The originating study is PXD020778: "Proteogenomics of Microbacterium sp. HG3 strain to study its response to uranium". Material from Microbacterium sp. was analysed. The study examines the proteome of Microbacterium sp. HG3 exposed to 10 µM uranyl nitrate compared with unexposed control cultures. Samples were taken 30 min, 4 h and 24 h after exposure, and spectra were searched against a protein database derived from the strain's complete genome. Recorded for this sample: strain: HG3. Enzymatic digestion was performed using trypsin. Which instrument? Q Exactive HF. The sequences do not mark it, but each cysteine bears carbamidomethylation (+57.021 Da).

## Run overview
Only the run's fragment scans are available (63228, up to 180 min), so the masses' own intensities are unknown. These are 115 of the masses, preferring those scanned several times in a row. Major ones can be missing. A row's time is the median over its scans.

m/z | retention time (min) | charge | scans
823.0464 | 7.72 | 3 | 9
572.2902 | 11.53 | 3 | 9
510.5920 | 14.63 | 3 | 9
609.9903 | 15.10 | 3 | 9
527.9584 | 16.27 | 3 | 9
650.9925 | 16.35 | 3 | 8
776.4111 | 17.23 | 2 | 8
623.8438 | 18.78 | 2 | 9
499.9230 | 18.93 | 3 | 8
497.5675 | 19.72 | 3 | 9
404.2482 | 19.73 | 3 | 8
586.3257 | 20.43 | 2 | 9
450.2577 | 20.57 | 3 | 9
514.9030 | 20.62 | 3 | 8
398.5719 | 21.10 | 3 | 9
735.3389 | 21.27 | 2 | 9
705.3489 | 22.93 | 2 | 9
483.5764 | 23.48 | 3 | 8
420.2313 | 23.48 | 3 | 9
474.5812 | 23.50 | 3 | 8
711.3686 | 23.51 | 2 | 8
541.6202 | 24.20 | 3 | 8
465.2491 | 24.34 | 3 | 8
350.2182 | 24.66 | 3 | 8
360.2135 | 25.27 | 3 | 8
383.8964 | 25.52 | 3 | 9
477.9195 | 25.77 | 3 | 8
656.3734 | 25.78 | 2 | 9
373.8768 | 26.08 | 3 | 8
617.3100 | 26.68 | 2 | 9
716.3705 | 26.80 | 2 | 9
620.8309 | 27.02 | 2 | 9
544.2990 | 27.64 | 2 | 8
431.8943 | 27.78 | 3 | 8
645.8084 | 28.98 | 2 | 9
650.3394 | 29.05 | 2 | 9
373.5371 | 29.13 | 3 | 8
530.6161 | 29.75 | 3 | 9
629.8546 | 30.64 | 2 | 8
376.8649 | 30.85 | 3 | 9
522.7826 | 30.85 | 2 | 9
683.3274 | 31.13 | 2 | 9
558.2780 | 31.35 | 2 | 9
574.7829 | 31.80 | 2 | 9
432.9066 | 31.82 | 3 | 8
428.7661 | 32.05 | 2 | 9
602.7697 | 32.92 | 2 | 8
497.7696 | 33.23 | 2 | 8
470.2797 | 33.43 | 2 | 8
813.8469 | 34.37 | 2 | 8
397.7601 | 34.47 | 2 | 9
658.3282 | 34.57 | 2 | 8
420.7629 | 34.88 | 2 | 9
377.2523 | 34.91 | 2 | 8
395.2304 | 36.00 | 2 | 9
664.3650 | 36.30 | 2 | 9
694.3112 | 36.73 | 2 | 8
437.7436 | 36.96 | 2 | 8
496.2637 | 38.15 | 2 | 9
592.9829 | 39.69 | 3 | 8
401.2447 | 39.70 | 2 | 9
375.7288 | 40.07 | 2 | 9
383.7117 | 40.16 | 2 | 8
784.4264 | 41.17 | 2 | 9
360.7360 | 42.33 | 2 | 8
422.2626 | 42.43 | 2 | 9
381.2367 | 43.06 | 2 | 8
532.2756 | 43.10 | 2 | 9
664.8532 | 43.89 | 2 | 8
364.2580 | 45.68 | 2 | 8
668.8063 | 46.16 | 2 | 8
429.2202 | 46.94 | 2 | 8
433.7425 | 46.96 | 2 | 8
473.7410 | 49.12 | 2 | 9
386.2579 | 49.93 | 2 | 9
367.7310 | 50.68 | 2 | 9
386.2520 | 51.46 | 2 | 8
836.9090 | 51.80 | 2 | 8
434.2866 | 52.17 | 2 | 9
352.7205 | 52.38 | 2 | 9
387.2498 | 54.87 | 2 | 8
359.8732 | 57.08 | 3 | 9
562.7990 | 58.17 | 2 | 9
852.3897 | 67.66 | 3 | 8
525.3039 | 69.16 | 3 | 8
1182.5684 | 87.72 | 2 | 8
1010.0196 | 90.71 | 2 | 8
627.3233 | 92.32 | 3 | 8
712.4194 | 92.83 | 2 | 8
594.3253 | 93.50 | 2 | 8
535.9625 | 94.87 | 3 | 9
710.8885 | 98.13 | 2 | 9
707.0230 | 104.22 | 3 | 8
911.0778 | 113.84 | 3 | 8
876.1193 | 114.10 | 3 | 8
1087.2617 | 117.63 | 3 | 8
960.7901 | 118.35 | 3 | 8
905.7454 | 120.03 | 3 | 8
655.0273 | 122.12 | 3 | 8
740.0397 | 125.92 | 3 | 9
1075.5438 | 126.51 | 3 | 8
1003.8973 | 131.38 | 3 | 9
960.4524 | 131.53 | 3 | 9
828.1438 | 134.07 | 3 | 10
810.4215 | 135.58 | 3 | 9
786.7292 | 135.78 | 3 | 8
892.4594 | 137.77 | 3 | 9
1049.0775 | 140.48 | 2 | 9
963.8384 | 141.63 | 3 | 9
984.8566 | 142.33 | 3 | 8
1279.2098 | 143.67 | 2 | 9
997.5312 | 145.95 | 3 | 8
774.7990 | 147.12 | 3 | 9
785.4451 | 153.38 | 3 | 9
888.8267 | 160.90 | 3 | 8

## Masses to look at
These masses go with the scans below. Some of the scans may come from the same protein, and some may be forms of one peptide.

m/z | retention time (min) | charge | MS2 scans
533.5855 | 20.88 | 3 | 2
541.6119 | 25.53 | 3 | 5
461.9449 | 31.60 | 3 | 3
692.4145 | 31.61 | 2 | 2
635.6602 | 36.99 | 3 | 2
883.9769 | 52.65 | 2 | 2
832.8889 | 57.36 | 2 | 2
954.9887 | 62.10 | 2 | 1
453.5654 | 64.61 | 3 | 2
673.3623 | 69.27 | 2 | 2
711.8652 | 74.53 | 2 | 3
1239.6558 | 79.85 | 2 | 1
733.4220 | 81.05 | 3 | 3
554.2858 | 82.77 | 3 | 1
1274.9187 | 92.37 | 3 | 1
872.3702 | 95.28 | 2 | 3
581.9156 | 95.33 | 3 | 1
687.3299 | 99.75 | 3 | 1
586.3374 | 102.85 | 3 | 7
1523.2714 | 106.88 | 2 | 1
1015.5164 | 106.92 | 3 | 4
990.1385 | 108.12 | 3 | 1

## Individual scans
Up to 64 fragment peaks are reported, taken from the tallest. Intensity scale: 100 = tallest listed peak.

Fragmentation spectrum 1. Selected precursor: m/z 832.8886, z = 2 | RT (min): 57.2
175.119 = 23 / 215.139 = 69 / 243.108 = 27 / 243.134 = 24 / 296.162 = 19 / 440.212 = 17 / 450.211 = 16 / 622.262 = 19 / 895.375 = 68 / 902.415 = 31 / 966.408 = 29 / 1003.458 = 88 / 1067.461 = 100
Annotated peaks:
175.119	y1
450.211	y3
622.262	y5
895.375	y7
966.408	y8
1067.461	y9
243.134	b2
902.415	y8-CH4SO
1003.458	y9-CH4SO
296.162	b3-H2O
215.139	a2
243.108	internal AGN
Rank 1: ELAGNITASWGDQM[Oxidation]R 99%

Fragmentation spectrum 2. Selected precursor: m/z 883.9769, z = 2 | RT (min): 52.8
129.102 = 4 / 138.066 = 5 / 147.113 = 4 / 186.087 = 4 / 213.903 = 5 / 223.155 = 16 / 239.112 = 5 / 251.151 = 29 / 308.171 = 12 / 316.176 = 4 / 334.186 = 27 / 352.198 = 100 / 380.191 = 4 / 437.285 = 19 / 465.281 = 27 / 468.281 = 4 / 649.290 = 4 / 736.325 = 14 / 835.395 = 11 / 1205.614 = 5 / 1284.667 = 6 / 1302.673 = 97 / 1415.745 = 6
Annotated peaks:
147.113	y1
649.290	y5
736.325	y6
835.395	y7
1205.614	y11
1302.673	y12
1415.745	y13
352.198	b3
465.281	b4
129.102	y1-H2O
1284.667	y12-H2O
334.186	b3-H2O
437.285	a4
223.155	internal HL-CO
239.112	internal TH
251.151	internal HL
468.281	internal PTGIV
Rank 1: LTHLPTGIVVSMQNEK 55%; else ITHLPTGIVVSMQNEK 20%; else ITHLPTGLVVSMQNEK 5%; else ITHIPTGLVVSMQNEK 5%
I/L variants: identical fragment masses.

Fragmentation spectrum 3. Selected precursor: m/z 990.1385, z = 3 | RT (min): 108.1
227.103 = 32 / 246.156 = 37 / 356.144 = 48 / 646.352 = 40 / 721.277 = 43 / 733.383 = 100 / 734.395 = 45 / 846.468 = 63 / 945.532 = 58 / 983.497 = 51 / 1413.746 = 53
Annotated peaks:
246.156	y2
646.352	y6
733.383	y7
846.468	y8
945.532	y9
1413.746	y13
227.103	internal EP
356.144	internal EPE
Rank 1: GAAAFAADSAPAMEYEPEEIVISATVEAR at M+2 60%; else something unlisted 40%

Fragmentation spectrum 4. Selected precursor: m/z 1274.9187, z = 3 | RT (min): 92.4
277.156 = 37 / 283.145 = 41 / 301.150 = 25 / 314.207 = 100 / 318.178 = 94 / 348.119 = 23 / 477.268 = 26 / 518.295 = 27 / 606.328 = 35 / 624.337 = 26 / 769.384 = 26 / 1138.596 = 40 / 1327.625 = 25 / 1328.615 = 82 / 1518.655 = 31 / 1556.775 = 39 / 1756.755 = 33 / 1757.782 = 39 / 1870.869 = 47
Annotated peaks: none made
Rank 1: unassigned

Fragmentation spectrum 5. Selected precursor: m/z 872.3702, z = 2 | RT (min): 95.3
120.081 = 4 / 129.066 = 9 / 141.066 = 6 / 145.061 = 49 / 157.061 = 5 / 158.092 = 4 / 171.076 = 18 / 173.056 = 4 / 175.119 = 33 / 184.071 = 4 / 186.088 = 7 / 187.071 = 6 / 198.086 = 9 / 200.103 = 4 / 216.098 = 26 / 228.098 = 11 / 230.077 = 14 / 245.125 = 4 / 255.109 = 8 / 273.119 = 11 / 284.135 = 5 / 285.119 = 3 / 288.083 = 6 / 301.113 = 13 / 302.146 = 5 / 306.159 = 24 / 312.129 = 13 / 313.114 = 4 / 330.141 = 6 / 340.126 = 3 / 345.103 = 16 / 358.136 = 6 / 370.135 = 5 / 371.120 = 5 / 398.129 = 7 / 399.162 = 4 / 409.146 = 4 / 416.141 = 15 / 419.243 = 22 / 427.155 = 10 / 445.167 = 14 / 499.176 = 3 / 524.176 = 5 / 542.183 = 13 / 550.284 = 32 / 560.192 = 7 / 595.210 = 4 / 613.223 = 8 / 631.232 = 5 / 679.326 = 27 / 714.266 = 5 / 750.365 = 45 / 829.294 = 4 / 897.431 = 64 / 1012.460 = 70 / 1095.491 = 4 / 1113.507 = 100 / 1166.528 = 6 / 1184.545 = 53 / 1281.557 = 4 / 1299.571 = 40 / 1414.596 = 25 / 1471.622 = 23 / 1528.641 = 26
Annotated peaks:
175.119	y1
306.159	y2
419.243	y3
550.284	y4
679.326	y5
750.365	y6
897.431	y7
1012.460	y8
1113.507	y9
1184.545	y10
1299.571	y11
1414.596	y12
1471.622	y13
1528.641	y14
145.061	b2
216.098	b3
273.119	b4
330.141	b5
445.167	b6
560.192	b7
631.232	b8
158.092	y1-NH3
1095.491	y9-H2O
1166.528	y10-H2O
1281.557	y11-H2O
198.086	b3-H2O
255.109	b4-H2O
312.129	b5-H2O
427.155	b6-H2O
542.183	b7-H2O
613.223	b8-H2O
714.266	b9-H2O
829.294	b10-H2O
245.125	a4
302.146	a5
129.066	internal GA
173.056	internal GD
186.088	internal GAG
187.071	internal DA
230.077	internal GGD
288.083	internal GDD
301.113	internal AGGD
345.103	internal GGDD
120.081	imm(F)
Rank 1: SGAGGDDATDFAEMLMR 99%

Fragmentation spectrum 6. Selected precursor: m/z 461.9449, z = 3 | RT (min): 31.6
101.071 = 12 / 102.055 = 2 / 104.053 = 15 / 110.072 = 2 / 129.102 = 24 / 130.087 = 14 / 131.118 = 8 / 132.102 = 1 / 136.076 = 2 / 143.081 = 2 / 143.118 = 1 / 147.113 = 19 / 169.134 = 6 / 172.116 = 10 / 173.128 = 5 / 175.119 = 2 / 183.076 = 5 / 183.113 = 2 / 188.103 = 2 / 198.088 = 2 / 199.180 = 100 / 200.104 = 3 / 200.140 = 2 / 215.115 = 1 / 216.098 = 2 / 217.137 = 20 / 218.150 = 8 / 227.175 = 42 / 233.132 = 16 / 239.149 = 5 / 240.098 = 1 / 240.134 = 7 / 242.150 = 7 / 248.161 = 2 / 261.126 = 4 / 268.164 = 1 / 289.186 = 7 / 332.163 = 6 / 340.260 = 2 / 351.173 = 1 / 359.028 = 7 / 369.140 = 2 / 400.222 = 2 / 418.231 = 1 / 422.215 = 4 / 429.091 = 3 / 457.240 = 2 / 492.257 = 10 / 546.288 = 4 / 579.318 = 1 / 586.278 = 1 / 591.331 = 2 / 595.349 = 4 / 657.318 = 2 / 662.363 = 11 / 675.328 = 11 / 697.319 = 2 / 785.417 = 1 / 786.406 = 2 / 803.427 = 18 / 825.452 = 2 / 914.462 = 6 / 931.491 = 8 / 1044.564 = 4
Annotated peaks:
147.113	y1
218.150	y2
289.186	y3
418.231	y4
546.288	y5
675.328	y6
803.427	y7
931.491	y8
1044.564	y9
227.175	b2
340.260	b3
129.102	y1-H2O
130.087	y1-NH3
200.140	y2-H2O
400.222	y4-H2O
657.318	y6-H2O
785.417	y7-H2O
786.406	y7-NH3
914.462	y8-NH3
457.240	y8-H2O^2
199.180	a2
143.081	internal AA
242.150	internal LQ
101.071	imm(Q)
102.055	imm(E)
Rank 1: LLLLQKEQEAAK 99%

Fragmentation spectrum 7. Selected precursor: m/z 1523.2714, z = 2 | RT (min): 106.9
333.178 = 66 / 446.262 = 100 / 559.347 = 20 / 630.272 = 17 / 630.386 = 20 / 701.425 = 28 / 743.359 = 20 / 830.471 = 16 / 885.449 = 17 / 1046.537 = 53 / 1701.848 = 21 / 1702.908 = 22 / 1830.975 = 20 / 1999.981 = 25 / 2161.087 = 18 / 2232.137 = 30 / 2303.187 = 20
Annotated peaks:
333.178	y3
446.262	y4
559.347	y5
630.386	y6
701.425	y7
830.471	y8
1046.537	y10
1702.908	y16
1830.975	y17
2161.087	y21
2232.137	y22
2303.187	y23
630.272	b7
743.359	b8
885.449	b10
1999.981	b21
Rank 1: ADSVDAALAASAGDKSVEQ[Deamidated]VISEEAAIIGEK 75%; else ADSVDAALAASAGDKSVEQVISEEAAIIGEK at M+1 5%; else something unlisted 20%
A deamidated peptide is hard to tell from a heavier isotope of the unmodified one.

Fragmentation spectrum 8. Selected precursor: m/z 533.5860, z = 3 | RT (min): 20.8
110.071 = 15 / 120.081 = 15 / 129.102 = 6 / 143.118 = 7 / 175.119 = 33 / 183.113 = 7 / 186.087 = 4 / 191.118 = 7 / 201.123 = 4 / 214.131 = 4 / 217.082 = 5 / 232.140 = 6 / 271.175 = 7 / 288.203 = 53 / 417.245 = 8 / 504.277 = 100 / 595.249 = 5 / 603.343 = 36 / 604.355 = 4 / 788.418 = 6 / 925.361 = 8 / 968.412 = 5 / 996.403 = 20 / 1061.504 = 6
Annotated peaks:
175.119	y1
288.203	y2
417.245	y3
504.277	y4
603.343	y5
788.418	y8
1061.504	y11
595.249	b6
925.361	b10
996.403	b11
271.175	y2-NH3
201.123	a2
968.412	a11
186.087	internal GGA
217.082	internal SE
110.071	imm(H)
Rank 1: LDDGHGSEGGAVSELR 99%

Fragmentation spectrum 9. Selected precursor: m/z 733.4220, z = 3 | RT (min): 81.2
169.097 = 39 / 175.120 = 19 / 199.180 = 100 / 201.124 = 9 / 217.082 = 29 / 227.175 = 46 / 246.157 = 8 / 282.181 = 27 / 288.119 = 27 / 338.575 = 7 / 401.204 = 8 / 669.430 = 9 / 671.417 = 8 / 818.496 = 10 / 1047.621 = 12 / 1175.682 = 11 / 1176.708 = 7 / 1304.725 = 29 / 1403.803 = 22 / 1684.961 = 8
Annotated peaks:
175.120	y1
246.157	y2
671.417	y6
818.496	y7
1047.621	y9
1175.682	y10
1304.725	y11
1403.803	y12
1684.961	y15
227.175	b2
199.180	a2
169.097	internal AP
201.124	internal LS
217.082	internal SE
282.181	internal PAL
288.119	internal SEA
401.204	internal LSEA
Rank 1: LLSEAPALVEQTKFNVLVAR 99%

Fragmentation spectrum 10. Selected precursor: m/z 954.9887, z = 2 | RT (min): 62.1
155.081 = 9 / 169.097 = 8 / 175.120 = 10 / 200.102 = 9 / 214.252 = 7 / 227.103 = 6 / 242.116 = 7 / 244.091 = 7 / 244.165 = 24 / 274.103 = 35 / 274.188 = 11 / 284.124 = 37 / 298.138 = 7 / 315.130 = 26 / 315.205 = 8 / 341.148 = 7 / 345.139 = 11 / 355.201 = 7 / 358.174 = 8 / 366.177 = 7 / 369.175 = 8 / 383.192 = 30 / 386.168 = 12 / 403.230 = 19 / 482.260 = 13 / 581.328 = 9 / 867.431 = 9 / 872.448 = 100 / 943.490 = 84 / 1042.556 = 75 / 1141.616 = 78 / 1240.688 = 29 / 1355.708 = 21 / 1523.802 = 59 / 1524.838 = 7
Annotated peaks:
175.120	y1
274.188	y2
403.230	y3
872.448	y8
943.490	y9
1042.556	y10
1141.616	y11
1240.688	y12
1355.708	y13
1523.802	y15
200.102	b3
315.130	b4
386.168	b5
867.431	b10
358.174	a5
169.097	internal AP
284.124	internal DAP
355.201	internal VAPS
383.192	internal PADV
482.260	internal PADVV
581.328	internal PADVVV
Rank 1: GAADAPADVVVAPSAVDEVR 99%

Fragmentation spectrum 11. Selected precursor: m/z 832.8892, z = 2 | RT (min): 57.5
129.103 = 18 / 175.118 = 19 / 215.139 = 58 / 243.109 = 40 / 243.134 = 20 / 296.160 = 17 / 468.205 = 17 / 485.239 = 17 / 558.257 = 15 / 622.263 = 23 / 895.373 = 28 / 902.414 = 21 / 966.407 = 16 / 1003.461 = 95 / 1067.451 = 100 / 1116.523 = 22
The same precursor as scan 1 and at about the same time. Recurring here: that scan's b2, y1, y5, y7, y8 and y9.
Annotated peaks:
175.118	y1
622.263	y5
895.373	y7
966.407	y8
1067.451	y9
243.134	b2
485.239	b5
902.414	y8-CH4SO
1003.461	y9-CH4SO
296.160	b3-H2O
468.205	b5-NH3
215.139	a2
243.109	internal AGN
Rank 1: ELAGNITASWGDQM[Oxidation]R 99%

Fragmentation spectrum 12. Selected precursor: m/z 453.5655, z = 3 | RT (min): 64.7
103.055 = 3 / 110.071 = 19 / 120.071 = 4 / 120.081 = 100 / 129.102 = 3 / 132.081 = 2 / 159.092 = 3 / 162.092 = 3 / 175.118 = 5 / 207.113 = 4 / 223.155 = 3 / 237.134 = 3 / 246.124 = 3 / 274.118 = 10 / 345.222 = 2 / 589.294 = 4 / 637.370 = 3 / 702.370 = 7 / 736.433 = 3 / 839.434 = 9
Annotated peaks:
175.118	y1
345.222	y3
589.294	y5
702.370	y6
839.434	y7
207.113	a2
237.134	internal VH
246.124	internal SW-CO
274.118	internal SW
110.071	imm(H)
120.081	imm(F)
159.092	imm(W)
Rank 1: FSWVHIEDVAR 99%

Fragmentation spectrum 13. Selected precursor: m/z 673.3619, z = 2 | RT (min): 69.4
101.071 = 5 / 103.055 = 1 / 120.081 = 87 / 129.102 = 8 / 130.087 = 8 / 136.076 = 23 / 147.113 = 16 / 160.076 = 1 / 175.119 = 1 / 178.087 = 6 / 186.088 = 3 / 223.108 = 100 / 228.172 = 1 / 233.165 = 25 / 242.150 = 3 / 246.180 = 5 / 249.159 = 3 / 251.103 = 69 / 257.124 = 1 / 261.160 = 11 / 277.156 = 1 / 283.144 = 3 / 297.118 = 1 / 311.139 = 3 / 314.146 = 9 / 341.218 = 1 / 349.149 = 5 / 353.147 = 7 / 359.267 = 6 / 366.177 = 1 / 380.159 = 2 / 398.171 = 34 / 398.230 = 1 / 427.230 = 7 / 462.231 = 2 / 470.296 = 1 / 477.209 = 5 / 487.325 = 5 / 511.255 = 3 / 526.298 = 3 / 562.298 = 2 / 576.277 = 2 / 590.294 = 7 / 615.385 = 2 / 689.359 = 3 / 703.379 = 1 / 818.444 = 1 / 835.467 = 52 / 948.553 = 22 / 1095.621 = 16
Annotated peaks:
147.113	y1
246.180	y2
359.267	y3
487.325	y4
615.385	y5
835.467	y7
948.553	y8
1095.621	y9
251.103	b2
398.171	b3
511.255	b4
129.102	y1-H2O
130.087	y1-NH3
228.172	y2-H2O
470.296	y4-NH3
818.444	y7-NH3
380.159	b3-H2O
223.108	a2
186.088	internal GQ
233.165	internal FL-CO
242.150	internal QL
249.159	internal LY-CO
257.124	internal QQ
261.160	internal FL
277.156	internal LY
283.144	internal YF-CO
311.139	internal YF
314.146	internal GQQ
341.218	internal QLV
349.149	internal YGQ
427.230	internal GQQL
462.231	internal LYGQ
477.209	internal YGQQ
101.071	imm(Q)
120.081	imm(F)
136.076	imm(Y)
Rank 1: SYFLYGQQLVK 99%

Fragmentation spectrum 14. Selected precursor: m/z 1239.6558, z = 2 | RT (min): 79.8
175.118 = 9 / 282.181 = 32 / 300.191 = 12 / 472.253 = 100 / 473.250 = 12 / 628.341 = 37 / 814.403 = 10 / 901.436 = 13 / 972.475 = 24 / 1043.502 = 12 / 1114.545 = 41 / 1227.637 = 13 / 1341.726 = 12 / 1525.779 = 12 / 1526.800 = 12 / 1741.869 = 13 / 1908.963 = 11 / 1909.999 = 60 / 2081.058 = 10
Annotated peaks:
175.118	y1
472.253	y4
628.341	y6
814.403	y8
901.436	y9
972.475	y10
1043.502	y11
1114.545	y12
1227.637	y13
1525.779	y16
1908.963	y20
300.191	b3
282.181	b3-H2O
Rank 1: VTVVGNPANTNALIAAASADGVPAER 90%

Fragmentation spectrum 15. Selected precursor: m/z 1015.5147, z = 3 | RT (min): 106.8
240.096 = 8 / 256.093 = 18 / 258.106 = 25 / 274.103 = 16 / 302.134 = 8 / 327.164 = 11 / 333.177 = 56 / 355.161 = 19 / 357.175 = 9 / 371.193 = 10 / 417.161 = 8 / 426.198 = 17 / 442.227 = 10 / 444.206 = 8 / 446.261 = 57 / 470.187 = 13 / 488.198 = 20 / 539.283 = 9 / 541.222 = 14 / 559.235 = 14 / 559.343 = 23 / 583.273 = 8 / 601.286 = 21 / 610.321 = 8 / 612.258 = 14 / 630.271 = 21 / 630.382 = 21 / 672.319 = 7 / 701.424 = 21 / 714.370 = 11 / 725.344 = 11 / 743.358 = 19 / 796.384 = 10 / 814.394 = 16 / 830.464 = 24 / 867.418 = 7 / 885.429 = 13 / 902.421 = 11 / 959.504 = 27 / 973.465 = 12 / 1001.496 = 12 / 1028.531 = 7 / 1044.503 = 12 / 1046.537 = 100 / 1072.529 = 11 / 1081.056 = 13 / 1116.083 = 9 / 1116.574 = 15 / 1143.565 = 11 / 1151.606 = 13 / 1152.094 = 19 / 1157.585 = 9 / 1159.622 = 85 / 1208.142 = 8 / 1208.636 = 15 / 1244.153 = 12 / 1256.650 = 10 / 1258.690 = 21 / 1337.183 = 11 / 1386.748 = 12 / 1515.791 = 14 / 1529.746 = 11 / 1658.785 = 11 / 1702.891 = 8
Annotated peaks:
333.177	y3
446.261	y4
559.343	y5
630.382	y6
701.424	y7
830.464	y8
959.504	y9
1046.537	y10
1159.622	y11
1258.690	y12
1386.748	y13
1515.791	y14
1116.083	y22^2
1208.142	y24^2
274.103	b3
488.198	b5
559.235	b6
630.271	b7
743.358	b8
814.394	b9
885.429	b10
672.319	b15^2
1529.746	b17
1658.785	b18
1028.531	y10-H2O
256.093	b3-H2O
355.161	b4-H2O
470.187	b5-H2O
541.222	b6-H2O
612.258	b7-H2O
725.344	b8-H2O
796.384	b9-H2O
867.418	b10-H2O
240.096	internal EQ-H2O
258.106	internal EQ
302.134	internal DSV
357.175	internal VEQ
371.193	internal DAAL
417.161	internal DSVD
444.206	internal SVEQ
1208.636	y24^2 13C
Rank 1: ADSVDAALAASAGDKSVEQVISEEAAIIGEK 99%

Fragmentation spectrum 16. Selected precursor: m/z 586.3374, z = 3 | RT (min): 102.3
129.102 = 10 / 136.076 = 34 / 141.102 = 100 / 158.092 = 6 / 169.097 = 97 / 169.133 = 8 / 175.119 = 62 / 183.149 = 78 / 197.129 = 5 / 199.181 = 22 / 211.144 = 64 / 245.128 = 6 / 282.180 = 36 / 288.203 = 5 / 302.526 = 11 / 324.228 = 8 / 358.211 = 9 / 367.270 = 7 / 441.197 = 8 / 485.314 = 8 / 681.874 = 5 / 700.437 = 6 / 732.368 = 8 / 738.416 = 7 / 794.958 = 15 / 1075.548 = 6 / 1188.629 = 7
Annotated peaks:
175.119	y1
288.203	y2
700.437	y6
485.314	y8^2
681.874	y11^2
738.416	y12^2
794.958	y13^2
169.097	b2
282.180	b3
158.092	y1-NH3
141.102	a2
183.149	internal PL-CO
211.144	internal PL
324.228	internal PLI
136.076	imm(Y)
Rank 1: APLIYDDLRDLALLR 99%

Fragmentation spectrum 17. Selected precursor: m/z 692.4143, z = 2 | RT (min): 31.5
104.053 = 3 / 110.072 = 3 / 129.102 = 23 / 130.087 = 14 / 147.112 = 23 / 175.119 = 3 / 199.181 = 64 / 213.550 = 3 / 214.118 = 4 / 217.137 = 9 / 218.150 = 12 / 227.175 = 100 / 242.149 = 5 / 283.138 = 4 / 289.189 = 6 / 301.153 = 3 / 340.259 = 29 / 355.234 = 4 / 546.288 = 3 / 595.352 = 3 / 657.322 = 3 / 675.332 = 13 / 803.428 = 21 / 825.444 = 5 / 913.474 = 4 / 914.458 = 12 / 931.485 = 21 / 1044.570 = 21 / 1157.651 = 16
Same neutral mass as scan 6, in a different charge state and at about the same time. The peaks in common include scan 6's y1, y2, y3, y5, y6, y7, y8 and y9.
Annotated peaks:
147.112	y1
218.150	y2
289.189	y3
546.288	y5
675.332	y6
803.428	y7
931.485	y8
1044.570	y9
1157.651	y10
227.175	b2
340.259	b3
129.102	y1-H2O
130.087	y1-NH3
657.322	y6-H2O
913.474	y8-H2O
914.458	y8-NH3
199.181	a2
242.149	internal LQ
355.234	internal LLQ
Rank 1: LLLLQKEQEAAK 99%

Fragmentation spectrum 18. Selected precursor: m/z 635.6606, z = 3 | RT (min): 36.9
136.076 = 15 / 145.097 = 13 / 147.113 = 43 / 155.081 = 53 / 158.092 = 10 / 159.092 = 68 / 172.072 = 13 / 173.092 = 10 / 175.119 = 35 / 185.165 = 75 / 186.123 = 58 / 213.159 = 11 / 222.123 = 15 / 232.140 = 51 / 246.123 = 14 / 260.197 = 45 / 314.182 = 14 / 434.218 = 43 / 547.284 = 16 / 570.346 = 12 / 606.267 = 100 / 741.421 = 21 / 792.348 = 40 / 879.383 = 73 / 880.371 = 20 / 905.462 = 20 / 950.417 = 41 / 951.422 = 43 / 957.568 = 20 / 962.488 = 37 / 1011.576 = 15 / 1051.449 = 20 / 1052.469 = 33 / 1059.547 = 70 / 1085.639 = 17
Annotated peaks:
175.119	y1
434.218	y3
606.267	y5
792.348	y6
879.383	y7
950.417	y8
1051.449	y9
741.421	b7
158.092	y1-NH3
159.092	imm(W)
951.422	y8 13C
Rank 1: KKELAGNITASWGDQMR 99%

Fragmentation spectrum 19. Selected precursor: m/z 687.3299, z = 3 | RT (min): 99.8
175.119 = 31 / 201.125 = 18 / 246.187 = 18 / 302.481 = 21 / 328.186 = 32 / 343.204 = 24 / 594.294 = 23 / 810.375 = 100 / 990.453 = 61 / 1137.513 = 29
Annotated peaks:
175.119	y1
594.294	y5
810.375	y7
990.453	b8
1137.513	b9
201.125	internal IS
328.186	internal DVI
Rank 1: FRDDVIEDFISEYQAGR 90%

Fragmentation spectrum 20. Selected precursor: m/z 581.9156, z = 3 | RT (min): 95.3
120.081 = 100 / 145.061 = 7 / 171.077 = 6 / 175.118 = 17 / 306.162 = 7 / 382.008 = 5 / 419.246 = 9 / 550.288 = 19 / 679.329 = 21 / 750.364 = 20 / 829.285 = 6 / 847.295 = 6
The same neutral mass as scan 5, in a different charge state and at about the same time. Shared peaks include that scan's b2, y1, y2, y3, y4, y5 and y6.
Annotated peaks:
175.118	y1
306.162	y2
419.246	y3
550.288	y4
679.329	y5
750.364	y6
145.061	b2
847.295	b10
829.285	b10-H2O
120.081	imm(F)
Rank 1: SGAGGDDATDFAEMLMR 99%

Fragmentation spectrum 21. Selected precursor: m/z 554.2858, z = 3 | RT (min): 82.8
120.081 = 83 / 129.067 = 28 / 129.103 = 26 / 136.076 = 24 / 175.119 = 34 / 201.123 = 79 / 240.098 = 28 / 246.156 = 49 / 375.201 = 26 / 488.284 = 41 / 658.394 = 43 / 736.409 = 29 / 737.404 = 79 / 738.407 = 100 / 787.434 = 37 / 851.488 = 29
Annotated peaks:
175.119	y1
246.156	y2
375.201	y3
488.284	y4
658.394	y6
787.434	y7
Rank 1: ESEAVASTVEGIIEAR 90%

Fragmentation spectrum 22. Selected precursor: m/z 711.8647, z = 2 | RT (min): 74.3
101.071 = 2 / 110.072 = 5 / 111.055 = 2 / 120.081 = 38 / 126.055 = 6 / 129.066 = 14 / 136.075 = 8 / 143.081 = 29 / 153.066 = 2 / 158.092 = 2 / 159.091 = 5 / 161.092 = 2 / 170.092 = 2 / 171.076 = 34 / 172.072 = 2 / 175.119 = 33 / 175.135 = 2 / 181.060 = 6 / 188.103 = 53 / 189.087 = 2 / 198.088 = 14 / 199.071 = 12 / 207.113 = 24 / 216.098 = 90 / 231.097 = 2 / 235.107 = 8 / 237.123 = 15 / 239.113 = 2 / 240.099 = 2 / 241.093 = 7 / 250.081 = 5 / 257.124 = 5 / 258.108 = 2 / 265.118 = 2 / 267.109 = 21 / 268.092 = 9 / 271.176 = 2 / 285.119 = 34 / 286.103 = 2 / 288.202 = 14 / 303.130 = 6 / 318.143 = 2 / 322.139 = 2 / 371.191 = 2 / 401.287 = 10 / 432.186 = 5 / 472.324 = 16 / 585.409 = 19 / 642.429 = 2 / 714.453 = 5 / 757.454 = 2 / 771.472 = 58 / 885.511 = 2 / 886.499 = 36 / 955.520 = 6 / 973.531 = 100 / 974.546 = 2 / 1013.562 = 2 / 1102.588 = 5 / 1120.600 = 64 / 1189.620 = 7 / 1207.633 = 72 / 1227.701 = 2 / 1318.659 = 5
Annotated peaks:
175.119	y1
288.202	y2
401.287	y3
472.324	y4
585.409	y5
714.453	y6
771.472	y7
886.499	y8
973.531	y9
1120.600	y10
1207.633	y11
216.098	b2
303.130	b3
158.092	y1-NH3
271.176	y2-NH3
955.520	y9-H2O
1102.588	y10-H2O
1189.620	y11-H2O
198.088	b2-H2O
199.071	b2-NH3
285.119	b3-H2O
286.103	b3-NH3
432.186	b4-H2O
188.103	a2
161.092	internal TS-CO
171.076	internal TS-H2O
189.087	internal TS
207.113	internal SF-CO
235.107	internal SF
322.139	internal SFS
371.191	internal GELA
120.081	imm(F)
Rank 1: NTSFSDGELALLR 99%
Likely also present: TYTEFQHTLQQDAILAVR, charge 3, m/z 712.04; its peaks: b2 265.118, y6 642.429, y7 757.454, y8 885.511, y11 1227.701

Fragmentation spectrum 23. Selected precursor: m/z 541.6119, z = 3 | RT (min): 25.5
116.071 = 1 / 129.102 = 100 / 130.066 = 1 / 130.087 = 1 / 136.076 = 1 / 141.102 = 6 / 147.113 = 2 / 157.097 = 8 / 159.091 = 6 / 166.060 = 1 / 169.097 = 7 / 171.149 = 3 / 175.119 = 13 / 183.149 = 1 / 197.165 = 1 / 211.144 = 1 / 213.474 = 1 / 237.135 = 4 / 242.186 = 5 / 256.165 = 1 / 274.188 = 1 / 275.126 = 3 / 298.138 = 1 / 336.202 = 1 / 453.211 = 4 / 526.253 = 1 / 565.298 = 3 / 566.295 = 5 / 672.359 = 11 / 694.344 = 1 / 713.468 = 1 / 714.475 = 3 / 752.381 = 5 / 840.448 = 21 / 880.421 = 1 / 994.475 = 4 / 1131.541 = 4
Annotated peaks:
175.119	y1
453.211	y3
566.295	y4
752.381	y5
880.421	y6
994.475	y7
1131.541	y8
157.097	b2
256.165	b3
129.102	a2
237.135	internal VH
275.126	internal HH
336.202	internal VVH
136.076	imm(Y)
159.091	imm(W)
Rank 1: GVVVHHNQWLYDR 99%

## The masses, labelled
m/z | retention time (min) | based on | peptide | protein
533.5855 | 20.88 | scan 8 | LDDGHGSEGGAVSELR | Glycosyltransferase family 2 protein (A0AAD3X5U6)
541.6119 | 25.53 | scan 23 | GVVVHHNQWLYDR | -
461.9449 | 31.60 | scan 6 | LLLLQKEQEAAK | prfB
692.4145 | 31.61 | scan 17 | LLLLQKEQEAAK | prfB
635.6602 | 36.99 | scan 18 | KKELAGNITASWGDQMR | prfB
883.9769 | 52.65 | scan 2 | LTHLPTGIVVSMQNEK (I or L uncertain) | prfB
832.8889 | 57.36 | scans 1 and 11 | ELAGNITASWGDQM[Oxidation]R | prfB
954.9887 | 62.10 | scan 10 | GAADAPADVVVAPSAVDEVR | WYL domain-containing protein (A0AAJ5VEC6)
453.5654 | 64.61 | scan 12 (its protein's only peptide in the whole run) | FSWVHIEDVAR | DUF1731 domain-containing protein (A0AAJ5SGW4) (rests on one peptide)
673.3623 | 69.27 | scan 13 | SYFLYGQQLVK | prfB
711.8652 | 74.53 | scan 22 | NTSFSDGELALLR | -
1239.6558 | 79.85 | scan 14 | VTVVGNPANTNALIAAASADGVPAER | -
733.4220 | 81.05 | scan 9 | LLSEAPALVEQTKFNVLVAR | -
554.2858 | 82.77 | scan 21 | ESEAVASTVEGIIEAR | Glycosyltransferase family 2 protein (A0AAD3X5U6)
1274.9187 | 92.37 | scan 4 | unlabelled | -
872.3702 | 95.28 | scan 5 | SGAGGDDATDFAEMLMR | prfB
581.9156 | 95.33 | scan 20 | SGAGGDDATDFAEMLMR | prfB
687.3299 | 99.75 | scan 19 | FRDDVIEDFISEYQAGR | -
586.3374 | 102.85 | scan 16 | APLIYDDLRDLALLR | -
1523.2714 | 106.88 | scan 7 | ADSVDAALAASAGDKSVEQ[Deamidated]VISEEAAIIGEK (uncertain) | -
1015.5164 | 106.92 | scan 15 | ADSVDAALAASAGDKSVEQVISEEAAIIGEK | -
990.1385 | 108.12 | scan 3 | GAAAFAADSAPAMEYEPEEIVISATVEAR at M+2 (uncertain) | -

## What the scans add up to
- Scans 1, 2, 5, 6, 11, 13, 17, 18 and 20: 6 peptides of Peptide chain release factor 2 (prfB, A0ACD4BA32, Microbacterium maritypicum). These scans cover residues 133-149, 262-277 and 294-333 of its 369 residues.
- Scans 8 and 21: 2 peptides of Glycosyltransferase family 2 protein (F6W70_05895, A0AAD3X5U6, Microbacterium maritypicum). These scans cover residues 51-66 and 329-344 of its 1004 residues.